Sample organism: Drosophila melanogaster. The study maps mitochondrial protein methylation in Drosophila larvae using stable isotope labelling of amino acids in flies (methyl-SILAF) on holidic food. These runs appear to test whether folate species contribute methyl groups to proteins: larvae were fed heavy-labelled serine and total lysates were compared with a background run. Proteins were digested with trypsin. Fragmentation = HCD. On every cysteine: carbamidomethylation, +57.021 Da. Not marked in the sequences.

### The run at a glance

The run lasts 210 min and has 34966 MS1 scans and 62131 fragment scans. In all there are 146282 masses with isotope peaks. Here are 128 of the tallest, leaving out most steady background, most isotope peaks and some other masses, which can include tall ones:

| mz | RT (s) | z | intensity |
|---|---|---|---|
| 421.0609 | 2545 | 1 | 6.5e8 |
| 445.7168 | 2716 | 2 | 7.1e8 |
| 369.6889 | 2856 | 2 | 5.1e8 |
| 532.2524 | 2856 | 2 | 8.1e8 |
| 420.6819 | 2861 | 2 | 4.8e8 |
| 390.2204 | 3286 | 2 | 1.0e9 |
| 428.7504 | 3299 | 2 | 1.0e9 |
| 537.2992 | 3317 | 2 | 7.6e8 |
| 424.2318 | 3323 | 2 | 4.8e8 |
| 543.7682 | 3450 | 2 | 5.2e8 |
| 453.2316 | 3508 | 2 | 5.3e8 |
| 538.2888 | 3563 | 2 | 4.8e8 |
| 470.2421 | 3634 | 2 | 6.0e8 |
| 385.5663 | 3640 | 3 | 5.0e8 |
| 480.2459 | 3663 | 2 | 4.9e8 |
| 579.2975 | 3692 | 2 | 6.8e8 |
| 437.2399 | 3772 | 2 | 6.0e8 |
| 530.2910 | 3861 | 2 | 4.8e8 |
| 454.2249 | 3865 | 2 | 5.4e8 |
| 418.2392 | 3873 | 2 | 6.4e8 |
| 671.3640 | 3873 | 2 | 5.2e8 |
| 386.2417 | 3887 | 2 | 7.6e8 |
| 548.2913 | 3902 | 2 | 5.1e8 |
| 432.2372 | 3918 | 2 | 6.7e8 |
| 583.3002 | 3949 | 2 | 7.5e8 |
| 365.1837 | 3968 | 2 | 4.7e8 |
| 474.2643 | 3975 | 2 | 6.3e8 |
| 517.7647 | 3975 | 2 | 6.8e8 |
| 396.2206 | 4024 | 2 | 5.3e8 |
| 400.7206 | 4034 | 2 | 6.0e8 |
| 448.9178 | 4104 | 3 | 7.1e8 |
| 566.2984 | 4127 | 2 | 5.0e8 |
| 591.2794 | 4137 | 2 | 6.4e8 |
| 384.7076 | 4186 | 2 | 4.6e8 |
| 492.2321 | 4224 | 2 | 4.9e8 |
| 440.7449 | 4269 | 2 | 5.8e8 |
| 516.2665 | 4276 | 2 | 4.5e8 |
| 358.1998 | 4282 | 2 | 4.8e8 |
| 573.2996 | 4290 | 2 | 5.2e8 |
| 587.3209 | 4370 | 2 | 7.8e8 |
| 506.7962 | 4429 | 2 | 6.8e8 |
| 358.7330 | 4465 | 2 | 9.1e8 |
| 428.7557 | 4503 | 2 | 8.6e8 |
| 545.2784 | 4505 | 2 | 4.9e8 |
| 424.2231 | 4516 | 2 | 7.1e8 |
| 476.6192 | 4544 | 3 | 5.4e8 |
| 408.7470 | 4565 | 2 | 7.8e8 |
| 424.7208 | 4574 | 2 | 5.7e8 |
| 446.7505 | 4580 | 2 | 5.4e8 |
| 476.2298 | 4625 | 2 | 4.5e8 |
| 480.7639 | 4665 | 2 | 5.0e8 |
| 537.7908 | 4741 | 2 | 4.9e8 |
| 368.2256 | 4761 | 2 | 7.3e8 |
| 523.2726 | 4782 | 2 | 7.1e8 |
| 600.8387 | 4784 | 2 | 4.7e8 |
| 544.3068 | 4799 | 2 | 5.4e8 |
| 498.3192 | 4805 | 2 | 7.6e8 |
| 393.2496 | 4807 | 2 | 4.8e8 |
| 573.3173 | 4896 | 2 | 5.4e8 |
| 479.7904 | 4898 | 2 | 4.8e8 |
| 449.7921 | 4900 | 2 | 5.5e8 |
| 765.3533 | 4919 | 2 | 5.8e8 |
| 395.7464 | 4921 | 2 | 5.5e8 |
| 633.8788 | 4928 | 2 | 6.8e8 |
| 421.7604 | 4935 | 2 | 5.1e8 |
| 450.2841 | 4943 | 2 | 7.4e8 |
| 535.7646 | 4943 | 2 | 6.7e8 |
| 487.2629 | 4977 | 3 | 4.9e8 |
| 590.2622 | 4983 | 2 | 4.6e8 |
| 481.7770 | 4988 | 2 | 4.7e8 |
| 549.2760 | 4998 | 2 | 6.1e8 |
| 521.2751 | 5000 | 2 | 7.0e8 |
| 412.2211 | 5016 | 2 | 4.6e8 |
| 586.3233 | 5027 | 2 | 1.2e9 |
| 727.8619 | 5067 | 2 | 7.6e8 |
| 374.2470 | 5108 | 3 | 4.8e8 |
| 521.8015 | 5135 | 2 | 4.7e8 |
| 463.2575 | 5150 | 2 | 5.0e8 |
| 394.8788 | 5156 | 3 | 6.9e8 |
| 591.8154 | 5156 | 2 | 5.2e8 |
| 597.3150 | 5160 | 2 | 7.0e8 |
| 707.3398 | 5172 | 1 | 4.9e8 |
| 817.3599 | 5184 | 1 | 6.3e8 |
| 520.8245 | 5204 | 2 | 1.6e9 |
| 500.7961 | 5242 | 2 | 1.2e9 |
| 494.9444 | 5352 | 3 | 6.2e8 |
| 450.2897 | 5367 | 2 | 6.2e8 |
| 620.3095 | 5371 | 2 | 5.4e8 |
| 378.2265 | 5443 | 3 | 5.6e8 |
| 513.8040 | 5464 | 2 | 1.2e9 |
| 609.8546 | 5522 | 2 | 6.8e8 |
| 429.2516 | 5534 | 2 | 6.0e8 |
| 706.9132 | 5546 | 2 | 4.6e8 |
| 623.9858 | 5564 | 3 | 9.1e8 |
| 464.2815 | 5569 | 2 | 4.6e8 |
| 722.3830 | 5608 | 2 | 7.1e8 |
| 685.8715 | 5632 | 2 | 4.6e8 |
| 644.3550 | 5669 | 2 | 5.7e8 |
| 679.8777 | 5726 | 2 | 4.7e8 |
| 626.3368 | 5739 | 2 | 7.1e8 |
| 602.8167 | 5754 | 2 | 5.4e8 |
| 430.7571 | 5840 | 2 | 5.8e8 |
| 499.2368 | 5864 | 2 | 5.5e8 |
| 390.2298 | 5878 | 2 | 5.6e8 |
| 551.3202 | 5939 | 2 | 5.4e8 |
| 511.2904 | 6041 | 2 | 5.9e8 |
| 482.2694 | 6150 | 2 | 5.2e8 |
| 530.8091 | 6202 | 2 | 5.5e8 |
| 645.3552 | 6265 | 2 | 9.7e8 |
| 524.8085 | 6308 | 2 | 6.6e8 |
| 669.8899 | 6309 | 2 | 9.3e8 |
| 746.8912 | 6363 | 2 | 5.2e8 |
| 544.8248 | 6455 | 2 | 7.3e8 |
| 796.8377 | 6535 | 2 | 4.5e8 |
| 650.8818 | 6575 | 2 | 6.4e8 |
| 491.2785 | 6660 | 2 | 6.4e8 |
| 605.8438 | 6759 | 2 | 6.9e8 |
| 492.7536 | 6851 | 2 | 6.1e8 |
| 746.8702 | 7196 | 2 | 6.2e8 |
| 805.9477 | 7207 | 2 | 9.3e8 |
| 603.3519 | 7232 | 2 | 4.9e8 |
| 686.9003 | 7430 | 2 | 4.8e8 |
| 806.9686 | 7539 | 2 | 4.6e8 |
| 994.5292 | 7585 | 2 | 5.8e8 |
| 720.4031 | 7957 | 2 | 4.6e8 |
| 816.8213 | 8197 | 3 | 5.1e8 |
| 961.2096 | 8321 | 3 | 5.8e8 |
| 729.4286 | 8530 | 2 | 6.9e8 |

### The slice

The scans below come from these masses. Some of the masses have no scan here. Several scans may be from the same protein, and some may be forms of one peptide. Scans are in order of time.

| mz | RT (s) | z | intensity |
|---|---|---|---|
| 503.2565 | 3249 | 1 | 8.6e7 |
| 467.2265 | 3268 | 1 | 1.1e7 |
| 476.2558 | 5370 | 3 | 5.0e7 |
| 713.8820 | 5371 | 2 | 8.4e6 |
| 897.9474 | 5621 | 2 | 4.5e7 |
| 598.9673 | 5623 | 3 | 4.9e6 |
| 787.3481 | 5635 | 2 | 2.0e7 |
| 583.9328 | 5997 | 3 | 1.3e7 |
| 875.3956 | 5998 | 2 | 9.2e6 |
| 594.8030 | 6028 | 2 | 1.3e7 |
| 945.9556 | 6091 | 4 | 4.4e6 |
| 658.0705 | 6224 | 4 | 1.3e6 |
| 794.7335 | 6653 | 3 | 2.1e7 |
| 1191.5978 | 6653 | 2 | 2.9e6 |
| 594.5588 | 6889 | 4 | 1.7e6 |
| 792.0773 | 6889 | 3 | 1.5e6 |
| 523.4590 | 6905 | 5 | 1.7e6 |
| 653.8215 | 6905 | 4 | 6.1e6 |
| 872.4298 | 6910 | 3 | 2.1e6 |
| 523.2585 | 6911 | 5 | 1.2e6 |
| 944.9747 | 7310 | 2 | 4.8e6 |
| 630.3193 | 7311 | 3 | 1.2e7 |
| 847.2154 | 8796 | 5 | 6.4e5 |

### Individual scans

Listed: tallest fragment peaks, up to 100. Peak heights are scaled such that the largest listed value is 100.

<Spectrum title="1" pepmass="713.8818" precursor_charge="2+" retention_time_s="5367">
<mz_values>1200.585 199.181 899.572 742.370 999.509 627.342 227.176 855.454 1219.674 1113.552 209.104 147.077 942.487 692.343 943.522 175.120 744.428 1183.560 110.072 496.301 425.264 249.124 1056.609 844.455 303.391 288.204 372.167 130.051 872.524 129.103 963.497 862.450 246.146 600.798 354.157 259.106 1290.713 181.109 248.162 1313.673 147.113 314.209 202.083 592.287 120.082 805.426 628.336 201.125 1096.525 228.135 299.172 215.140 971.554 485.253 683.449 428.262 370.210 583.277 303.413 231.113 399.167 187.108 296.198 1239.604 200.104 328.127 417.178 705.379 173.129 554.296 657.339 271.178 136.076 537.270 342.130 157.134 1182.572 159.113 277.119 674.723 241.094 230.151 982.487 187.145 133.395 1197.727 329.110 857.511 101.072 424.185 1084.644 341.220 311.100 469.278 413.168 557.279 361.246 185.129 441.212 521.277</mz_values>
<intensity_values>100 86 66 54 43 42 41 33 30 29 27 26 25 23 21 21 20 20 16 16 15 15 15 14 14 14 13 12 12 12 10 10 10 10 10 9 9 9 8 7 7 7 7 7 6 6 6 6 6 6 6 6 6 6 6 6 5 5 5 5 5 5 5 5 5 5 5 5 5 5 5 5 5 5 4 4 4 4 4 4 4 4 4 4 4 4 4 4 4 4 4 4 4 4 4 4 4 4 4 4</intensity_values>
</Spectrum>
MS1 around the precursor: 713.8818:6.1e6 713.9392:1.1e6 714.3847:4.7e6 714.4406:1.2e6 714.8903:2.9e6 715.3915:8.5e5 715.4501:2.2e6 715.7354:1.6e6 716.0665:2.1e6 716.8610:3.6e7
What each peak is: 110.072 immonium H | 173.129 internal LS-CO | 175.120 y1 | 199.181 a2 | 201.125 internal LS | 202.083 internal SN | 227.176 b2 | 241.094 internal SNG-H2O | 259.106 internal SNG | 271.178 y2-NH3 | 288.204 y2 | 296.198 b3-H2O | 314.209 b3 | 425.264 y3 | 496.301 y4 | 554.296 b6-H2O | 557.279 y10++ | 592.287 y11-NH3++ | 600.798 y11++ | 627.342 y5 | 657.339 y12++ | 742.370 y6 | 855.454 y7 | 942.487 y8 | 982.487 y9-NH3 | 999.509 y9 | 1096.525 y10-NH3 | 1113.552 y10 | 1182.572 y11-H2O | 1183.560 y11-NH3 | 1200.585 y11 | 1313.673 y12
Matches:
  ILSNGSIDMAHLR | confident
Further peaks fit a co-eluting peptide: HAYIVSESIPGVR, 2+, precursor 714.39. Ions: 209.104 b2 | 372.167 b3 | 428.262 y4 | 485.253 b4 | 844.455 y8 | 943.522 y9 | 1056.609 y10 | 1219.674 y11 | 1290.713 y12

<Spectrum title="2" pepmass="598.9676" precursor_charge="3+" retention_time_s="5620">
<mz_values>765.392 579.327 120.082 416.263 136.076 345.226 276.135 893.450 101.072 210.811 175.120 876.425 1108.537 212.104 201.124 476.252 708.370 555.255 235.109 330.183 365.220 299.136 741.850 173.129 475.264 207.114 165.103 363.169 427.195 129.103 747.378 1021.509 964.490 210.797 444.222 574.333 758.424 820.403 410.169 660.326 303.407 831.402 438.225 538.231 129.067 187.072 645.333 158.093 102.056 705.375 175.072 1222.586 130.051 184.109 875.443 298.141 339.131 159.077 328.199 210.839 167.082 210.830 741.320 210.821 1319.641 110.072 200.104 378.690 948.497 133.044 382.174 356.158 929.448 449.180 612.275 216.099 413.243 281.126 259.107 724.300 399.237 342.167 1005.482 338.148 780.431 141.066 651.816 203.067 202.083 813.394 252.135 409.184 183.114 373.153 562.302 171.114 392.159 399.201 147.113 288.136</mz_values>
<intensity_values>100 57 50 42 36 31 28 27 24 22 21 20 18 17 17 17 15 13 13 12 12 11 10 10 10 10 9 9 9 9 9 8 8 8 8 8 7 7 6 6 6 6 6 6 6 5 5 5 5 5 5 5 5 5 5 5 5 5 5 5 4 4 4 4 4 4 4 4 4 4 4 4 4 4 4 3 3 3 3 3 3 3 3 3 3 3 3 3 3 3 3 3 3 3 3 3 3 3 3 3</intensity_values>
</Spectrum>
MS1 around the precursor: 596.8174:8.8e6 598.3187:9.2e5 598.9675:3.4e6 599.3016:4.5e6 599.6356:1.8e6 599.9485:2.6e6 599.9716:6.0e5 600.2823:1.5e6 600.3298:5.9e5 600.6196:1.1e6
What each peak is: 101.072 immonium Q | 102.056 immonium E | 120.082 immonium F | 129.067 internal GA | 136.076 immonium Y | 158.093 y1-NH3 | 159.077 internal GE-CO | 171.114 internal GL | 173.129 a2 | 175.120 y1 | 183.114 b2-H2O | 184.109 internal PN-CO | 187.072 internal GE | 200.104 internal AQ | 201.124 b2 | 202.083 internal NS | 207.114 internal SF-CO | 212.104 internal PN | 216.099 internal SGA | 235.109 internal SF | 259.107 internal NSG | 276.135 internal FQ | 281.126 internal PNS-H2O | 299.136 internal PNS | 328.199 y3-NH3 | 330.183 b3-H2O | 345.226 y3 | 356.158 internal PNSG | 363.169 internal SFQ | 399.237 y4-NH3 | 416.263 y4 | 427.195 internal QPNS | 438.225 y8-H2O++ | 476.252 b4 | 555.255 internal PNSGAQ | 562.302 y5-NH3 | 579.327 y5 | 651.816 y13-NH3++ | 660.326 y13++ | 708.370 y6 | 747.378 y7-H2O | 765.392 y7 | 813.394 b8-H2O | 831.402 b8 | 875.443 y8-H2O | 876.425 y8-NH3 | 893.450 y8 | 964.490 y9 | 1021.509 y10 | 1108.537 y11 | 1222.586 y12 | 1319.641 y13
Matches:
  ISFQPNSGAQGEYAGLR | confident

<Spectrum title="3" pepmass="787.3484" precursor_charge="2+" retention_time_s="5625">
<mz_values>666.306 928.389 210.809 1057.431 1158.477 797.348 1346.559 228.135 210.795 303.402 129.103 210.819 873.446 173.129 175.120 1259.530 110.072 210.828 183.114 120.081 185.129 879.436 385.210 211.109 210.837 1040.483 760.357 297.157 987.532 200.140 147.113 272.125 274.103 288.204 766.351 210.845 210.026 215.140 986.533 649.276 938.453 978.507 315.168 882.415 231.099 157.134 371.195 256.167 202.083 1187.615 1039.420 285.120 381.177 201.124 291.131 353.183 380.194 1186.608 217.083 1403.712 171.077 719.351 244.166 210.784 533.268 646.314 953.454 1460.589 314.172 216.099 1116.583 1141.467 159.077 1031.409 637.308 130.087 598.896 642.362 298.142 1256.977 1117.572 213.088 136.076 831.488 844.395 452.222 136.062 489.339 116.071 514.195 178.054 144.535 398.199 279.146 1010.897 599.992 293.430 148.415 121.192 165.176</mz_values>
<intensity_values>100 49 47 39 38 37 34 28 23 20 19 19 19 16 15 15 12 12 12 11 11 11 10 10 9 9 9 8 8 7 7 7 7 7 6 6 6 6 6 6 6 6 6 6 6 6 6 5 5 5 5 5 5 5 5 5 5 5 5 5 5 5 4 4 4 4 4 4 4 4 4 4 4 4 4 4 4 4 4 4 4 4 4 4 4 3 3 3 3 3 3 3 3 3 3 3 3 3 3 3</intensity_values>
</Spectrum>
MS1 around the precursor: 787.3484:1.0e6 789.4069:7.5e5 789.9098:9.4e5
What each peak is: 120.081 immonium F | 175.120 y1 | 200.140 a2 | 202.083 internal NS | 211.109 b2-NH3 | 213.088 internal TE-H2O | 228.135 b2 | 231.099 internal TE | 297.157 b3-H2O | 298.142 b3-NH3 | 315.168 b3 | 649.276 y5-NH3 | 666.306 y5 | 797.348 y6 | 928.389 y7 | 1039.420 y8-H2O | 1057.431 y8 | 1158.477 y9 | 1259.530 y10 | 1346.559 y11
Matches:
  LNSTTEMMPCSFR | confident

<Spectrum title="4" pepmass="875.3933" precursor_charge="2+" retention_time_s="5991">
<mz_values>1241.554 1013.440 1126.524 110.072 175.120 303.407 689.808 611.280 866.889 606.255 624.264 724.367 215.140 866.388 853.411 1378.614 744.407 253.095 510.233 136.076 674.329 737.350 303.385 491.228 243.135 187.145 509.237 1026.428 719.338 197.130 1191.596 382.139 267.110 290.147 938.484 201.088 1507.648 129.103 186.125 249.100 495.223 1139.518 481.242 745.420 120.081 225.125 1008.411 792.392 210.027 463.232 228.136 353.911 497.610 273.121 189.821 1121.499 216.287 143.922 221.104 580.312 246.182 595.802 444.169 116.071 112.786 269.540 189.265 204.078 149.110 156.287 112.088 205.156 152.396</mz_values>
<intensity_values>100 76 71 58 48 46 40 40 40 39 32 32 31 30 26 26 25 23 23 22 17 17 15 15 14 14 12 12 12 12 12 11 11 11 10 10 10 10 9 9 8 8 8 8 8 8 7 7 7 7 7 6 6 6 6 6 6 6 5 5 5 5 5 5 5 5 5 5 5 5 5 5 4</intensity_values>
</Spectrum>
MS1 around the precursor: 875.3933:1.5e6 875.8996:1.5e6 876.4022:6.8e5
What each peak is: 110.072 immonium H | 112.088 immonium R-NH3 | 136.076 immonium Y | 175.120 y1 | 215.140 a2 | 225.125 b2-H2O | 243.135 b2 | 249.100 internal EH-H2O | 253.095 internal HD | 267.110 internal EH | 273.121 y2-NH3 | 290.147 y2 | 382.139 internal EHD | 481.242 a4 | 491.228 b4-H2O | 495.223 internal LEHD | 509.237 b4 | 510.233 y4 | 606.255 b5-H2O | 611.280 y5 | 624.264 b5 | 689.808 y11++ | 719.338 b6-H2O | 724.367 y6 | 737.350 b6 | 853.411 y7 | 866.388 prec-H2O++ | 866.889 prec-NH3++ | 1008.411 b8-H2O | 1013.440 y8 | 1026.428 b8 | 1121.499 b9-H2O | 1126.524 y9 | 1139.518 b9 | 1241.554 y10 | 1378.614 y11 | 1507.648 y12
Matches:
  ELEHDLCEITGYDR | confident

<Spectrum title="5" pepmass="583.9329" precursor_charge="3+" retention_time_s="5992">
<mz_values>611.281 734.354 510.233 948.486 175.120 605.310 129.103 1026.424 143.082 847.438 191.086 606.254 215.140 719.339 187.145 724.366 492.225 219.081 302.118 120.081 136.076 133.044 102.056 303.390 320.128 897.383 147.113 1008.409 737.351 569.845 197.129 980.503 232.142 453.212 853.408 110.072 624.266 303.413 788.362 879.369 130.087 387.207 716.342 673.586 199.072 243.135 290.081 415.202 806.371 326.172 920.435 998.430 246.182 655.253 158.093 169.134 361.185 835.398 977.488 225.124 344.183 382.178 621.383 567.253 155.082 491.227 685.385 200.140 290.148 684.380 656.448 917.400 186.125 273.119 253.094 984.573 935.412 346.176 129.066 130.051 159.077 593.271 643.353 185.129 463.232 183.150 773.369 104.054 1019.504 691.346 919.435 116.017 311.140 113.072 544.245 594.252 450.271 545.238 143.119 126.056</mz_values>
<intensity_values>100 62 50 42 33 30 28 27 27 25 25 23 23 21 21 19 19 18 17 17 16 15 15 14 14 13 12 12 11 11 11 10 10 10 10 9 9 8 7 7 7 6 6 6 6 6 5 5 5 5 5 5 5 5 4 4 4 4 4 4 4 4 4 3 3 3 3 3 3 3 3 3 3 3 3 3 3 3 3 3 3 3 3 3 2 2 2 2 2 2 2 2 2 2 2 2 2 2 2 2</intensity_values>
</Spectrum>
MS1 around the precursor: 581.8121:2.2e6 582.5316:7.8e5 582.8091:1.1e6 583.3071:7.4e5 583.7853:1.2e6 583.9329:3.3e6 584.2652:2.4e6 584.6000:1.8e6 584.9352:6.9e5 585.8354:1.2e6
Same neutral mass as scan 4, in a different charge state and at about the same time. Recurring here: that scan's b6, b8, y1, y2, y4, y5, y6 and y7.
What each peak is: 102.056 a1 | 110.072 immonium H | 133.044 immonium C(cam) | 136.076 immonium Y | 158.093 y1-NH3 | 159.077 internal TG | 175.120 y1 | 215.140 a2 | 225.124 b2-H2O | 243.135 b2 | 253.094 internal HD | 273.119 y2-NH3 | 290.081 internal CE | 290.148 y2 | 344.183 a3 | 453.212 y3 | 491.227 b4-H2O | 492.225 y4-H2O | 510.233 y4 | 593.271 y5-H2O | 594.252 y5-NH3 | 606.254 b5-H2O | 611.281 y5 | 624.266 b5 | 719.339 b6-H2O | 724.366 y6 | 737.351 b6 | 835.398 y7-H2O | 853.408 y7 | 879.369 b7-H2O | 897.383 b7 | 998.430 a8 | 1008.409 b8-H2O | 1026.424 b8
Matches:
  ELEHDLCEITGYDR | confident
Further peaks fit a co-eluting peptide: SMTIEIMEGR, 2+, precursor 583.78. Ions: 219.081 b2 | 232.142 y2 | 320.128 b3 | 361.185 y3 | 605.310 y5 | 734.354 y6 | 847.438 y7 | 948.486 y8

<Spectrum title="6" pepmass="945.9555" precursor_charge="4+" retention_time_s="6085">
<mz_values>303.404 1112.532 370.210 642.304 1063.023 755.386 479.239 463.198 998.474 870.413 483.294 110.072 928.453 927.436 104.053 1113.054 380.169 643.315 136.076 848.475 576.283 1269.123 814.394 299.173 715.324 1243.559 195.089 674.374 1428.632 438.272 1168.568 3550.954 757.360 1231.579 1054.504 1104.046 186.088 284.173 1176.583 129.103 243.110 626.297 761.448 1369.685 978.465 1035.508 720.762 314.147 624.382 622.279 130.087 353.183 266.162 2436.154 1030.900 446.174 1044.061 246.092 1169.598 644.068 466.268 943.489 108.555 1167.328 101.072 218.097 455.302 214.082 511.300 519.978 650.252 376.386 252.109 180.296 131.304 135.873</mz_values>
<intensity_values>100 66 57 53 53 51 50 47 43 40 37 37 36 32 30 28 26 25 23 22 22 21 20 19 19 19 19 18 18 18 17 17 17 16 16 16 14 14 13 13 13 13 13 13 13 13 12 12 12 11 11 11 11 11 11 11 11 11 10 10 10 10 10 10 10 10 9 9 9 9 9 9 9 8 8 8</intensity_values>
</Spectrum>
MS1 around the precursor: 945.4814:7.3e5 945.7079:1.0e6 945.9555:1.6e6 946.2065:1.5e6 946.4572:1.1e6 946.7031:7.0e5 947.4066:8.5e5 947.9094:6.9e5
What each peak is: 101.072 immonium Q | 104.053 immonium M | 110.072 immonium H | 129.103 y1-H2O | 130.087 y1-NH3 | 136.076 immonium Y | 186.088 internal GQ | 195.089 b2 | 218.097 internal NM-CO | 243.110 internal GGQ | 246.092 internal NM | 252.109 b3 | 266.162 y2-H2O | 284.173 y2 | 299.173 internal AQV | 314.147 internal NAQ | 380.169 b4 | 479.239 b5 | 511.300 y4 | 622.279 b12++ | 624.382 y5 | 642.304 b6 | 755.386 b7 | 761.448 y6 | 848.475 y7 | 870.413 b8 | 927.436 b9 | 998.474 b10 | 1054.504 y19-NH3++ | 1063.023 y19++ | 1104.046 y20-NH3++ | 1176.583 y21++ | 1243.559 b12 | 1269.123 y23++ | 1369.685 y12 | 1428.632 b14
Matches:
  HGGQVYLDGANMNAQVGLCRPGDYGSDVSHLNLHK picked at isotope +1 | confident

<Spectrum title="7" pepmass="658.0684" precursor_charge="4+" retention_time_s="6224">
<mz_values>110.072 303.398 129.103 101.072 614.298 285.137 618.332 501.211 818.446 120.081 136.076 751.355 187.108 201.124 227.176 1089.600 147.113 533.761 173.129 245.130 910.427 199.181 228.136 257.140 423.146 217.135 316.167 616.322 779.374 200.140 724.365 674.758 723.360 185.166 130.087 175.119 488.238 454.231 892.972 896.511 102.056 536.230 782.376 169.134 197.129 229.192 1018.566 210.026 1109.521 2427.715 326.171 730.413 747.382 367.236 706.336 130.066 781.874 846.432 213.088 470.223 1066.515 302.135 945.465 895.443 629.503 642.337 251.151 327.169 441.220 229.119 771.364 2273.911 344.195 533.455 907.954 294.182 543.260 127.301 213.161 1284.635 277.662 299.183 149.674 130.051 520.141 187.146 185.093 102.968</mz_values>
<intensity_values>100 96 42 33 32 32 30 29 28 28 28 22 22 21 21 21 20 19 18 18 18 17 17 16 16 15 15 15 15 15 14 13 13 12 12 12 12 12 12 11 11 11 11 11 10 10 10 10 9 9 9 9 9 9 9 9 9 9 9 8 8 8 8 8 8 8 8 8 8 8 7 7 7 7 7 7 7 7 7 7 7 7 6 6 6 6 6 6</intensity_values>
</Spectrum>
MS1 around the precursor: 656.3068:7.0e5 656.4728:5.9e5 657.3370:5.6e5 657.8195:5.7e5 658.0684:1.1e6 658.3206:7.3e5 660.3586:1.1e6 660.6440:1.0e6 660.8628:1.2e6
What each peak is: 101.072 immonium Q | 102.056 immonium E | 110.072 immonium H | 120.081 immonium F | 129.103 y1-H2O | 130.087 y1-NH3 | 147.113 y1 | 257.140 a2 | 285.137 b2 | 294.182 y2 | 316.167 internal PFA | 326.171 internal PVE | 441.220 y3 | 454.231 internal PVEQ | 501.211 b4 | 533.761 b9++ | 614.298 b5 | 642.337 y5-CH4SO | 706.336 y5 | 723.360 a6 | 724.365 a6 13C | 751.355 b6 | 781.874 y13++ | 782.376 y13++ 13C | 846.432 y7-CH4SO | 910.427 y7 | 1066.515 b9 | 1109.521 y9
Matches:
  HFTDIHPFAPVEQAQGFHQM[Oxidation]FK picked at isotope +1 | fairly confident
  HFTDIHPFAPVEQ[Deamidated]AQGFHQM[Oxidation]FK | doubtful
Either deamidation, or the instrument picked a heavier isotope.

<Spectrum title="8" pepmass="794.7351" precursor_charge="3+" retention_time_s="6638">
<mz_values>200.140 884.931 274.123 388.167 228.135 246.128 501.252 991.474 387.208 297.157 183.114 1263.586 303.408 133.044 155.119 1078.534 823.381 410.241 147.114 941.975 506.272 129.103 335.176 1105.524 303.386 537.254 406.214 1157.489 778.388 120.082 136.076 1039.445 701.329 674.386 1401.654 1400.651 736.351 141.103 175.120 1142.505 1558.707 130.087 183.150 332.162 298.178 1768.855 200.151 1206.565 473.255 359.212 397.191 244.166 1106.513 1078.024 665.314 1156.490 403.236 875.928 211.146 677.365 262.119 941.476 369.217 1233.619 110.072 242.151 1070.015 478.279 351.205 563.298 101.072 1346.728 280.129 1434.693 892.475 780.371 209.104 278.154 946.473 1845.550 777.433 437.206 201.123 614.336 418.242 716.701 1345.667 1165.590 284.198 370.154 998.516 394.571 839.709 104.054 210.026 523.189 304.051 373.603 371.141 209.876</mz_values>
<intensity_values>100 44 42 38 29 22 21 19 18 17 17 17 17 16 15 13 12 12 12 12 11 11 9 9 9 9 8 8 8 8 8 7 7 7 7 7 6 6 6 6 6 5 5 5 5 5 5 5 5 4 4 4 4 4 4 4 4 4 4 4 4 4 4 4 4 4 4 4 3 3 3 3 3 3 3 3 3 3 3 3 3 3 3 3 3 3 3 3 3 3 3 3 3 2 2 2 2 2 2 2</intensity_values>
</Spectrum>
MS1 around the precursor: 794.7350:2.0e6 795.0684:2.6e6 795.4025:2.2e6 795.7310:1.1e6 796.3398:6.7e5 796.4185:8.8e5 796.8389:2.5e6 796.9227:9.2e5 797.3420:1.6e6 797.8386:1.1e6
What each peak is: 101.072 immonium Q | 104.054 immonium M | 110.072 immonium H | 129.103 y1-H2O | 130.087 y1-NH3 | 133.044 immonium C(cam) | 147.114 y1 | 183.114 internal IS-H2O | 183.150 internal IP-CO | 200.140 a2 | 201.123 internal IS | 209.104 internal AH | 211.146 internal IP | 228.135 b2 | 246.128 internal IC-CO | 274.123 internal IC | 278.154 y2 | 298.178 internal PIS | 335.176 y3 | 369.217 internal PISA | 370.154 b3-H2O | 371.141 b3-NH3 | 387.208 internal ICL | 388.167 b3 | 406.214 y4 | 473.255 a4 | 501.252 b4 | 506.272 internal PISAH | 537.254 y5 | 563.298 internal PISAHG | 614.336 b5 | 665.314 y6 | 736.351 y7 | 823.381 y8 | 875.928 y18-H2O++ | 884.931 y18++ | 941.476 y19++ | 991.474 y10 | 1078.024 y21++ | 1105.524 y11 | 1206.565 y12 | 1263.586 y13 | 1400.651 y14 | 1401.654 y14 13C | 1558.707 y16 | 1768.855 y18
Matches:
  NICLIPISAHGTNPASAQMAGMK | confident

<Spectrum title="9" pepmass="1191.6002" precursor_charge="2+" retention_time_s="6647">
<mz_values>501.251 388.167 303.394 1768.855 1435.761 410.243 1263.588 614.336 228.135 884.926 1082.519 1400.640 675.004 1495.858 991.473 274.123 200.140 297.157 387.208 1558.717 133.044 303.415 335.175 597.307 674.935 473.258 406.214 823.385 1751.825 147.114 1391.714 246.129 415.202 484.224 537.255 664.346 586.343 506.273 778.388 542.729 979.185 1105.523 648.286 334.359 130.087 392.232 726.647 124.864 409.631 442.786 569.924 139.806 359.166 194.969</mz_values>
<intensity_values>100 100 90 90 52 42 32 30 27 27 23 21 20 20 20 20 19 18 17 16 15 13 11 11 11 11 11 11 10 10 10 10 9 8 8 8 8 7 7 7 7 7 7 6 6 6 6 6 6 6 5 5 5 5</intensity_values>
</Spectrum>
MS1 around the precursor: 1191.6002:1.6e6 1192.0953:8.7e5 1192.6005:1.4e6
The same neutral mass as scan 8, in a different charge state and at about the same time. The peaks in common include scan 8's y8, y10, y11, y13, y14, y16, y18 and y18++.
What each peak is: 130.087 y1-NH3 | 133.044 immonium C(cam) | 147.114 y1 | 200.140 a2 | 228.135 b2 | 246.129 internal IC-CO | 274.123 internal IC | 335.175 y3 | 387.208 internal ICL | 388.167 b3 | 406.214 y4 | 473.258 a4 | 484.224 b4-NH3 | 501.251 b4 | 506.273 internal PISAH | 537.255 y5 | 586.343 a5 | 597.307 b5-NH3 | 614.336 b5 | 648.286 y6-NH3 | 823.385 y8 | 884.926 y18++ | 991.473 y10 | 1105.523 y11 | 1263.588 y13 | 1391.714 b13 | 1400.640 y14 | 1558.717 y16 | 1751.825 y18-NH3 | 1768.855 y18
Matches:
  NICLIPISAHGTNPASAQMAGMK | confident

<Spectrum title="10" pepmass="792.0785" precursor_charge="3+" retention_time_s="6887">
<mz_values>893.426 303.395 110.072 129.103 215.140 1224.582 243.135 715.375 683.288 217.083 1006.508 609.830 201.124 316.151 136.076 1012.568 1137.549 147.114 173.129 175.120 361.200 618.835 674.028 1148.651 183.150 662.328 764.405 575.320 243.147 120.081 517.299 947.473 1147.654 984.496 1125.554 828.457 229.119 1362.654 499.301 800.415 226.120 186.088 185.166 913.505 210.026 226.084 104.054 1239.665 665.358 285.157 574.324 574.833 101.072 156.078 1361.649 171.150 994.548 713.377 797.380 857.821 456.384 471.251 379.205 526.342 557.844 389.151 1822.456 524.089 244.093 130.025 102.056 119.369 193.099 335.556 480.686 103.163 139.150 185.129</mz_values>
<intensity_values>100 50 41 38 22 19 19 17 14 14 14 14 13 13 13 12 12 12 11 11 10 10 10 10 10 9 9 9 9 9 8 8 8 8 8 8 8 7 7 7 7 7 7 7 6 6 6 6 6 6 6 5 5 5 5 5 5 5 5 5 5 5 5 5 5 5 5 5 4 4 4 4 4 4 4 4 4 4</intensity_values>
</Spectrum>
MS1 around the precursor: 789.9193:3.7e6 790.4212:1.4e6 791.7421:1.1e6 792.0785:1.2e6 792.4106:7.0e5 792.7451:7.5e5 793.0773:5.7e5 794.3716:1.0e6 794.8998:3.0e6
What each peak is: 102.056 immonium E | 104.054 immonium M | 110.072 immonium H | 129.103 y1-H2O | 147.114 y1 | 173.129 internal IS-CO | 201.124 internal IS | 215.140 a2 | 226.084 internal EN-H2O | 229.119 internal DI | 243.135 b2 | 243.147 internal NK | 244.093 internal EN | 316.151 internal DIS | 379.205 y3 | 575.320 b10++ | 609.830 b11-H2O++ | 618.835 b11++ | 683.288 y6 | 713.377 b6 | 800.415 b7 | 893.426 y8 | 913.505 b8 | 1006.508 y9 | 1012.568 b9 | 1137.549 y10 | 1224.582 y11 | 1361.649 y12 | 1362.654 y12 13C
Matches:
  LENKDISLVHSMIPLGSCTMK picked at isotope +1 | confident

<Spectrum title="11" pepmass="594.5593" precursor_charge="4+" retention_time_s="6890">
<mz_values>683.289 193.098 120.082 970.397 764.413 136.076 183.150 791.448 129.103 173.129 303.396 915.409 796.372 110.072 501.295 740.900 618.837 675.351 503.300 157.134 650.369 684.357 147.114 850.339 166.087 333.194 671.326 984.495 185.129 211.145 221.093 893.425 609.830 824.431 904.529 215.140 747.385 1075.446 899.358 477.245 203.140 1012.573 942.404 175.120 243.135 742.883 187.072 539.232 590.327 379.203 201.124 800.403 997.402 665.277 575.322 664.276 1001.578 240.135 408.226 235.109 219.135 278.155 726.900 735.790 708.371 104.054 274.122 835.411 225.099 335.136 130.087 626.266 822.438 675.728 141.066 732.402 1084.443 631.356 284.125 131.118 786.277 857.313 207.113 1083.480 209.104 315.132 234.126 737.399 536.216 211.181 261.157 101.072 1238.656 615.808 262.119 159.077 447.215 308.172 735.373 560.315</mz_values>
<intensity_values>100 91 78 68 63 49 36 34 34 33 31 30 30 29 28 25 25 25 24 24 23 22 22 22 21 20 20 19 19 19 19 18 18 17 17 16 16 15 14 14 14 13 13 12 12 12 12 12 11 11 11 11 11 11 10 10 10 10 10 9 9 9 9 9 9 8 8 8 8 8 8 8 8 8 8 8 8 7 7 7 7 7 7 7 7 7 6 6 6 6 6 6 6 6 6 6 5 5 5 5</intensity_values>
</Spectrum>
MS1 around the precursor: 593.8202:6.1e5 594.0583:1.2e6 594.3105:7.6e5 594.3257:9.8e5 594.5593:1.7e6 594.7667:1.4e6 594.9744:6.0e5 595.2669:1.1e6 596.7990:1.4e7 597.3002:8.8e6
What each peak is: 104.054 immonium M | 110.072 immonium H | 129.103 y1-H2O | 130.087 y1-NH3 | 147.114 y1 | 215.140 a2 | 243.135 b2 | 278.155 y2 | 379.203 y3 | 447.215 y8++ | 539.232 y4 | 575.322 b10++ | 609.830 b11-H2O++ | 618.837 b11++ | 626.266 y5 | 665.277 y6-H2O | 675.351 b12-H2O++ | 683.289 y6 | 684.357 b12++ | 740.900 b13++ | 796.372 y7 | 893.425 y8 | 1012.573 b9
Matches:
  LENKDISLVHSMIPLGSCTMK picked at isotope +2 | confident

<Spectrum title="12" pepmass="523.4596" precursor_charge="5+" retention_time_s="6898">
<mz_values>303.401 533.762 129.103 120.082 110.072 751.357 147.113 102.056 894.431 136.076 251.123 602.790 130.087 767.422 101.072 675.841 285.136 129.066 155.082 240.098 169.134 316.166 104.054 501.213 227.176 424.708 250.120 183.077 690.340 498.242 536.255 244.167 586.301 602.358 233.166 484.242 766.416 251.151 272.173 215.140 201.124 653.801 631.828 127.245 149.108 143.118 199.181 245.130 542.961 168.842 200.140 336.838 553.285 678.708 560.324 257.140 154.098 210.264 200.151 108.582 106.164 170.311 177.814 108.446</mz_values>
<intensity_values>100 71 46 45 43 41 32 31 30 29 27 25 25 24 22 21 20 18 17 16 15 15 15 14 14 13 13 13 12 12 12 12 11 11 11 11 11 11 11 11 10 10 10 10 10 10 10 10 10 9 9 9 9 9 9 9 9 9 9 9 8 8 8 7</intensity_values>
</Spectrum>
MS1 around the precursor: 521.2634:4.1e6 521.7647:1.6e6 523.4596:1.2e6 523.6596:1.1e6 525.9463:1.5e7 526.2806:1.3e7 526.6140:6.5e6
What each peak is: 101.072 immonium Q | 102.056 immonium E | 104.054 immonium M | 110.072 immonium H | 120.082 immonium F | 129.103 y1-H2O | 130.087 y1-NH3 | 147.113 y1 | 245.130 internal PF | 251.123 b6+++ | 251.151 internal IH | 257.140 a2 | 285.136 b2 | 316.166 internal PFA | 424.708 b7++ | 498.242 b8++ | 501.213 b4 | 533.762 b9++ | 536.255 y4-NH3 | 553.285 y4 | 602.790 y10-NH3++ | 631.828 b11++ | 690.340 y5 | 751.357 b6 | 894.431 y7
Matches:
  HFTDIHPFAPVEQAQGFHQMFK picked at isotope +1 | confident

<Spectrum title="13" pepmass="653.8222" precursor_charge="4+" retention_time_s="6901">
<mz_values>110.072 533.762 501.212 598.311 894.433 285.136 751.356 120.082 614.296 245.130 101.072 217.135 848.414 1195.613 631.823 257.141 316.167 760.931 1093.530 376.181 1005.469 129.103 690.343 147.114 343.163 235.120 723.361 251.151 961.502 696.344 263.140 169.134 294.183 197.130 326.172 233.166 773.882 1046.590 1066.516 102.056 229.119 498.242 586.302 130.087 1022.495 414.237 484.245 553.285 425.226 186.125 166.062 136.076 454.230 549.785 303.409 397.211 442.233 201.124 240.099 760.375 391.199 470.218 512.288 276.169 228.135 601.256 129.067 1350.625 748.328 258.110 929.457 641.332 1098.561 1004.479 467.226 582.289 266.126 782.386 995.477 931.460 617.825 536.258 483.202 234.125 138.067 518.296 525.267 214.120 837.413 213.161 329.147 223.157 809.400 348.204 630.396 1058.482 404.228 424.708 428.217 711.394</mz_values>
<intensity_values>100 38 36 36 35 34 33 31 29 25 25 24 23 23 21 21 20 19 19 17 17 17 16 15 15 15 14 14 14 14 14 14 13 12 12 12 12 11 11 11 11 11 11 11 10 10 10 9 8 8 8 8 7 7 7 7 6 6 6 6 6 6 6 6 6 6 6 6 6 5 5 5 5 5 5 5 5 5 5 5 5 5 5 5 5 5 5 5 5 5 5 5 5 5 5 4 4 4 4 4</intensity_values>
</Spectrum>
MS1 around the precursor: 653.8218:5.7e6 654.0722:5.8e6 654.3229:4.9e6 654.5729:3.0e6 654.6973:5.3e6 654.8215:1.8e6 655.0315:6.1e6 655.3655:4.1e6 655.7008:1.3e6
What each peak is: 101.072 immonium Q | 102.056 immonium E | 110.072 immonium H | 120.082 immonium F | 129.103 y1-H2O | 130.087 y1-NH3 | 147.114 y1 | 169.134 internal PV-CO | 197.130 internal PV | 217.135 internal PF-CO | 223.157 internal IH-CO | 235.120 internal HP | 240.099 internal EQ-H2O | 245.130 internal PF | 251.151 internal IH | 257.141 a2 | 258.110 internal EQ | 266.126 internal HQ | 285.136 b2 | 294.183 y2 | 316.167 internal PFA | 326.172 internal PVE | 329.147 internal EQA | 348.204 internal IHP | 376.181 b6++ | 397.211 internal APVE | 424.708 b7++ | 425.226 y3 | 428.217 internal VEQA | 454.230 internal PVEQ | 467.226 internal TDIH | 470.218 internal QGFH | 483.202 b4-H2O | 498.242 b8++ | 501.212 b4 | 512.288 internal PFAPV | 525.267 internal PVEQA | 533.762 b9++ | 536.258 y4-NH3 | 553.285 y4 | 582.289 b10++ | 586.302 a5 | 614.296 b5 | 631.823 b11++ | 641.332 internal PFAPVE | 690.343 y5 | 696.344 b12++ | 723.361 a6 | 751.356 b6 | 760.375 b13++ | 773.882 y13++ | 809.400 y14++ | 837.413 y6 | 848.414 b7 | 894.433 y7 | 931.460 y16++ | 995.477 b8 | 1005.469 y8-NH3 | 1022.495 y8 | 1066.516 b9 | 1093.530 y9 | 1350.625 y11
Matches:
  HFTDIHPFAPVEQAQGFHQMFK | confident
Further peaks fit a co-eluting peptide: LDNVVILPHIGSADIETR, 3+, precursor 654.70. Ions: 229.119 b2 | 276.169 y2 | 343.163 b3 | 442.233 b4 | 518.296 y4 | 961.502 y9 | 1098.561 y10 | 1195.613 y11

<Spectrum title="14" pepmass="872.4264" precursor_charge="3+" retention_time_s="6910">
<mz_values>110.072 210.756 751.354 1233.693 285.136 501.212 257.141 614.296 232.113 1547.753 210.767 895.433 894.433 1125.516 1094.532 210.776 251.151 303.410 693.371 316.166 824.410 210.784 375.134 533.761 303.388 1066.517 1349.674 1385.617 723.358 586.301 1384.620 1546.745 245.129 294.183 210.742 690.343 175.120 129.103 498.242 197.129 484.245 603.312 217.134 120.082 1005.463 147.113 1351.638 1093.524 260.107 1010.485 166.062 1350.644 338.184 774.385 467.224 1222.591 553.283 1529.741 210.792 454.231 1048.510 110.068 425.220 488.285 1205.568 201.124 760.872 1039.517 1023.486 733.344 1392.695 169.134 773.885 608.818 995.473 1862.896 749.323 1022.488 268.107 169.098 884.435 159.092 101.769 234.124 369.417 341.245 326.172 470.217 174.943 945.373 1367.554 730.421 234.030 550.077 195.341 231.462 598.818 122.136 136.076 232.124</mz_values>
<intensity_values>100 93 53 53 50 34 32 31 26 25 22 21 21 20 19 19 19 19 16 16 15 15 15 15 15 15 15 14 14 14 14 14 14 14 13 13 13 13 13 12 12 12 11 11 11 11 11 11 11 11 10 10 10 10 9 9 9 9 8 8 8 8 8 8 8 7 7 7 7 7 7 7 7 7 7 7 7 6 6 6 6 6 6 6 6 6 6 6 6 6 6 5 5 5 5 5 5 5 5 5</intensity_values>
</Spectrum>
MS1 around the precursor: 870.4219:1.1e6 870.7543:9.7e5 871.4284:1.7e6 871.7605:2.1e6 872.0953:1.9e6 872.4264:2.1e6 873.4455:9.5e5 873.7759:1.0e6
What each peak is: 110.072 immonium H | 120.082 immonium F | 129.103 y1-H2O | 147.113 y1 | 257.141 a2 | 285.136 b2 | 294.183 y2 | 316.166 internal PFA | 326.172 internal PVE | 425.220 y3 | 467.224 internal TDIH | 470.217 internal QGFH | 498.242 b8++ | 501.212 b4 | 533.761 b9++ | 553.283 y4 | 586.301 a5 | 614.296 b5 | 690.343 y5 | 723.358 a6 | 733.344 b6-H2O | 751.354 b6 | 760.872 b13++ | 894.433 y7 | 895.433 y7 13C | 995.473 b8 | 1005.463 y8-NH3 | 1022.488 y8 | 1023.486 y8 13C | 1048.510 b9-H2O | 1066.517 b9 | 1093.524 y9 | 1094.532 y9 13C | 1862.896 y16
Matches:
  HFTDIHPFAPVEQ[Deamidated]AQGFHQMFK picked at isotope +2 | tentative
  HFTDIHPFAPVEQAQGFHQMFK picked at isotope +3 | doubtful
Either deamidation, or the instrument picked a heavier isotope.

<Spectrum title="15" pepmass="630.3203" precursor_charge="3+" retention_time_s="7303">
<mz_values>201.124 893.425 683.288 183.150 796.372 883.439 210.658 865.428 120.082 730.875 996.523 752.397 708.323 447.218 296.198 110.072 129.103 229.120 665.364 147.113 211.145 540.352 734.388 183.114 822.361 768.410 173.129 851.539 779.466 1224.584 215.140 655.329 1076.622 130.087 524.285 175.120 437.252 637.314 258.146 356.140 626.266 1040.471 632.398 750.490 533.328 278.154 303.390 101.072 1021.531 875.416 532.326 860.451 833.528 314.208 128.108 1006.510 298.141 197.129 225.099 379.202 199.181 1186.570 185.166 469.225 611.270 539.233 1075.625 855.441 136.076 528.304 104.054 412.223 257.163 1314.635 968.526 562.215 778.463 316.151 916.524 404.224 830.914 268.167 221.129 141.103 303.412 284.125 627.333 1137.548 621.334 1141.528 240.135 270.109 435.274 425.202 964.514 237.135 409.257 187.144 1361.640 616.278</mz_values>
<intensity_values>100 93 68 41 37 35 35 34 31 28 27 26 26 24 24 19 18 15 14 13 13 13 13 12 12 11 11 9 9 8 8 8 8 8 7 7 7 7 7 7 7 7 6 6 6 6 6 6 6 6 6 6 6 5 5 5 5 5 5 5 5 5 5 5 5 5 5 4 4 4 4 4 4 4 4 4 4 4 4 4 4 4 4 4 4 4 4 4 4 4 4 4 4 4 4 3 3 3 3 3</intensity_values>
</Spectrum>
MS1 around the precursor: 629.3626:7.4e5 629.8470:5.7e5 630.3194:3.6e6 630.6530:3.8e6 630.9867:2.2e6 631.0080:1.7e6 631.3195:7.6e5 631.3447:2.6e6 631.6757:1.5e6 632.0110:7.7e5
What each peak is: 104.054 immonium M | 110.072 immonium H | 129.103 y1-H2O | 130.087 y1-NH3 | 147.113 y1 | 183.150 internal IP-CO | 201.124 a2 | 211.145 internal IP | 225.099 internal HS | 229.120 b2 | 237.135 internal VH | 240.135 internal LGS-H2O | 258.146 internal LGS | 268.167 internal PLG | 278.154 y2 | 296.198 internal ISL-H2O | 298.141 b3-H2O | 314.208 internal ISL | 316.151 b3 | 356.140 internal HSM | 379.202 y3 | 437.252 internal SLVH | 447.218 y8++ | 469.225 internal HSMI | 528.304 b5 | 539.233 y4 | 616.278 internal PLGSCT | 626.266 y5 | 665.364 b6 | 683.288 y6 | 734.388 b7-H2O | 752.397 b7 | 796.372 y7 | 830.914 y15++ | 855.441 a8 | 865.428 b8-H2O | 875.416 y8-H2O | 883.439 b8 | 893.425 y8 | 968.526 a9 | 996.523 b9 | 1006.510 y9 | 1137.548 y10 | 1224.584 y11 | 1361.640 y12
Matches:
  DISLVHSMIPLGSCTMK | confident
Further peaks fit a co-eluting peptide: KQGLLPLTFANPADYDK, 3+, precursor 631.01. Ions: 257.163 b2 | 425.202 y3 | 540.352 b5 | 611.270 y5 | 708.323 y6 | 750.490 b7 | 822.361 y7 | 851.539 b8 | 1040.471 y9

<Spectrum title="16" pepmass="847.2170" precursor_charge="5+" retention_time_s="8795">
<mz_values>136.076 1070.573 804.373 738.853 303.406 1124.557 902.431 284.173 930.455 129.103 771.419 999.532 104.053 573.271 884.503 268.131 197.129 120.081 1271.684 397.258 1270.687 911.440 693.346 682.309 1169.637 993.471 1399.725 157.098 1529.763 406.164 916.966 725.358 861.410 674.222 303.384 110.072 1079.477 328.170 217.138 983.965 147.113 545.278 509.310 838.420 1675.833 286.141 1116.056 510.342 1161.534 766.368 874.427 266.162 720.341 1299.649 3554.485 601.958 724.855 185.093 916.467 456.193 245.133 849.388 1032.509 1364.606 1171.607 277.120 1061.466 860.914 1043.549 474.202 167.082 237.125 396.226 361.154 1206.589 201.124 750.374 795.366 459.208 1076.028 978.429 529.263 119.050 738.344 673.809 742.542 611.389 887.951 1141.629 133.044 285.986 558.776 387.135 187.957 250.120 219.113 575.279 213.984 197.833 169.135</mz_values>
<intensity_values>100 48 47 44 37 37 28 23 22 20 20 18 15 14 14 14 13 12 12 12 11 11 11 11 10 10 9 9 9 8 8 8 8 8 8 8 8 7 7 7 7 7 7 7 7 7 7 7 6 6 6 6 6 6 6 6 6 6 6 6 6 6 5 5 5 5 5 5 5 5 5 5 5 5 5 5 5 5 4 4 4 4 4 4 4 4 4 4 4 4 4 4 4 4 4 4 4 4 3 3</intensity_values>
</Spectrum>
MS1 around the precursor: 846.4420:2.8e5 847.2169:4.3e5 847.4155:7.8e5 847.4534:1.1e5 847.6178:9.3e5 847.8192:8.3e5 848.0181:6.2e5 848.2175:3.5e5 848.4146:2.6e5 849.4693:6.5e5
What each peak is: 104.053 immonium M | 110.072 immonium H | 120.081 immonium F | 129.103 y1-H2O | 133.044 immonium C(cam) | 136.076 immonium Y | 147.113 y1 | 157.098 internal GV | 167.082 internal PS-H2O | 185.093 internal PS | 201.124 internal LS | 217.138 internal LM-CO | 245.133 internal LM | 266.162 y2-H2O | 268.131 internal PST-H2O | 277.120 internal FE | 284.173 y2 | 286.141 internal PST | 361.154 internal LSC | 397.258 y3 | 406.164 internal FEE | 459.208 internal EETV | 474.202 internal PSTMG | 510.342 y4 | 529.263 b5 | 558.776 b10++ | 573.271 internal PSTMGV | 611.389 y5 | 682.309 b12++ | 720.341 b7-NH3 | 738.853 b13++ | 771.419 y6 | 795.366 b14-H2O++ | 804.373 b14++ | 838.420 y14++ | 860.914 b15++ | 861.410 b15++ 13C | 874.427 b8 | 884.503 y7 | 887.951 y15++ | 902.431 b16-H2O++ | 911.440 b16++ | 916.467 y16++ | 916.966 y16++ 13C | 983.965 b17-H2O++ | 999.532 y8 | 1032.509 y18++ | 1070.573 y9 | 1076.028 y19++ | 1116.056 y20-NH3++ | 1124.557 y20++ | 1169.637 y10 | 1270.687 y11 | 1271.684 y11 13C | 1399.725 y12 | 1675.833 y14
Matches:
  AKAEEHAHELSCLMITYPSTMGVFEETVADICTLIHK | confident

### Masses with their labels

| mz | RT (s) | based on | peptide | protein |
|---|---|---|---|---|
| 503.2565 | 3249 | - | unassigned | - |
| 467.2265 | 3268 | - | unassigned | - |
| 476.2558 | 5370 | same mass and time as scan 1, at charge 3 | ILSNGSIDMAHLR | Gldc |
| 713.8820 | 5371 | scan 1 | ILSNGSIDMAHLR | Gldc |
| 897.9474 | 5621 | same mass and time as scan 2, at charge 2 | ISFQPNSGAQGEYAGLR | Gldc |
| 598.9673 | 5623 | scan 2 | ISFQPNSGAQGEYAGLR | Gldc |
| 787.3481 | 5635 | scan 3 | LNSTTEMMPCSFR | Gldc |
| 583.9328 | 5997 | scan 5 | ELEHDLCEITGYDR | Gldc |
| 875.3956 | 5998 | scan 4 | ELEHDLCEITGYDR | Gldc |
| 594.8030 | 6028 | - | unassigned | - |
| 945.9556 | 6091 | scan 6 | HGGQVYLDGANMNAQVGLCRPGDYGSDVSHLNLHK picked at isotope +1 | Gldc |
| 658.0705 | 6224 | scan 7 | HFTDIHPFAPVEQAQGFHQM[Oxidation]FK picked at isotope +1 | Gldc |
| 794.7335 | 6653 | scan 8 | NICLIPISAHGTNPASAQMAGMK | Gldc |
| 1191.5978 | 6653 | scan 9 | NICLIPISAHGTNPASAQMAGMK | Gldc |
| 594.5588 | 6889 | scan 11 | LENKDISLVHSMIPLGSCTMK picked at isotope +2 | Gldc |
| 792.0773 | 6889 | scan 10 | LENKDISLVHSMIPLGSCTMK picked at isotope +1 | Gldc |
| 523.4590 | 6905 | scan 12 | HFTDIHPFAPVEQAQGFHQMFK picked at isotope +1 | Gldc |
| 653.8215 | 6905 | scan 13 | HFTDIHPFAPVEQAQGFHQMFK | Gldc |
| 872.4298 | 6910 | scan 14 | HFTDIHPFAPVEQ[Deamidated]AQGFHQMFK picked at isotope +2 (uncertain) | Gldc |
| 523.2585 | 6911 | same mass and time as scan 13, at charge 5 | HFTDIHPFAPVEQAQGFHQMFK | Gldc |
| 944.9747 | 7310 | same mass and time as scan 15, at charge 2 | DISLVHSMIPLGSCTMK | Gldc |
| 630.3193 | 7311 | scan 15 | DISLVHSMIPLGSCTMK | Gldc |
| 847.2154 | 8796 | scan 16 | AKAEEHAHELSCLMITYPSTMGVFEETVADICTLIHK | Gldc |

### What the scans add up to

- Scans 1, 2, 3, 4, 5, 6, 7, 8, 9, 10, 11, 12, 13, 14, 15 and 16: 10 peptides of Glycine cleavage system P protein (Gldc, Q9VH09). These scans cover residues 517-603, 618-640 and 646-730 of its 985 residues.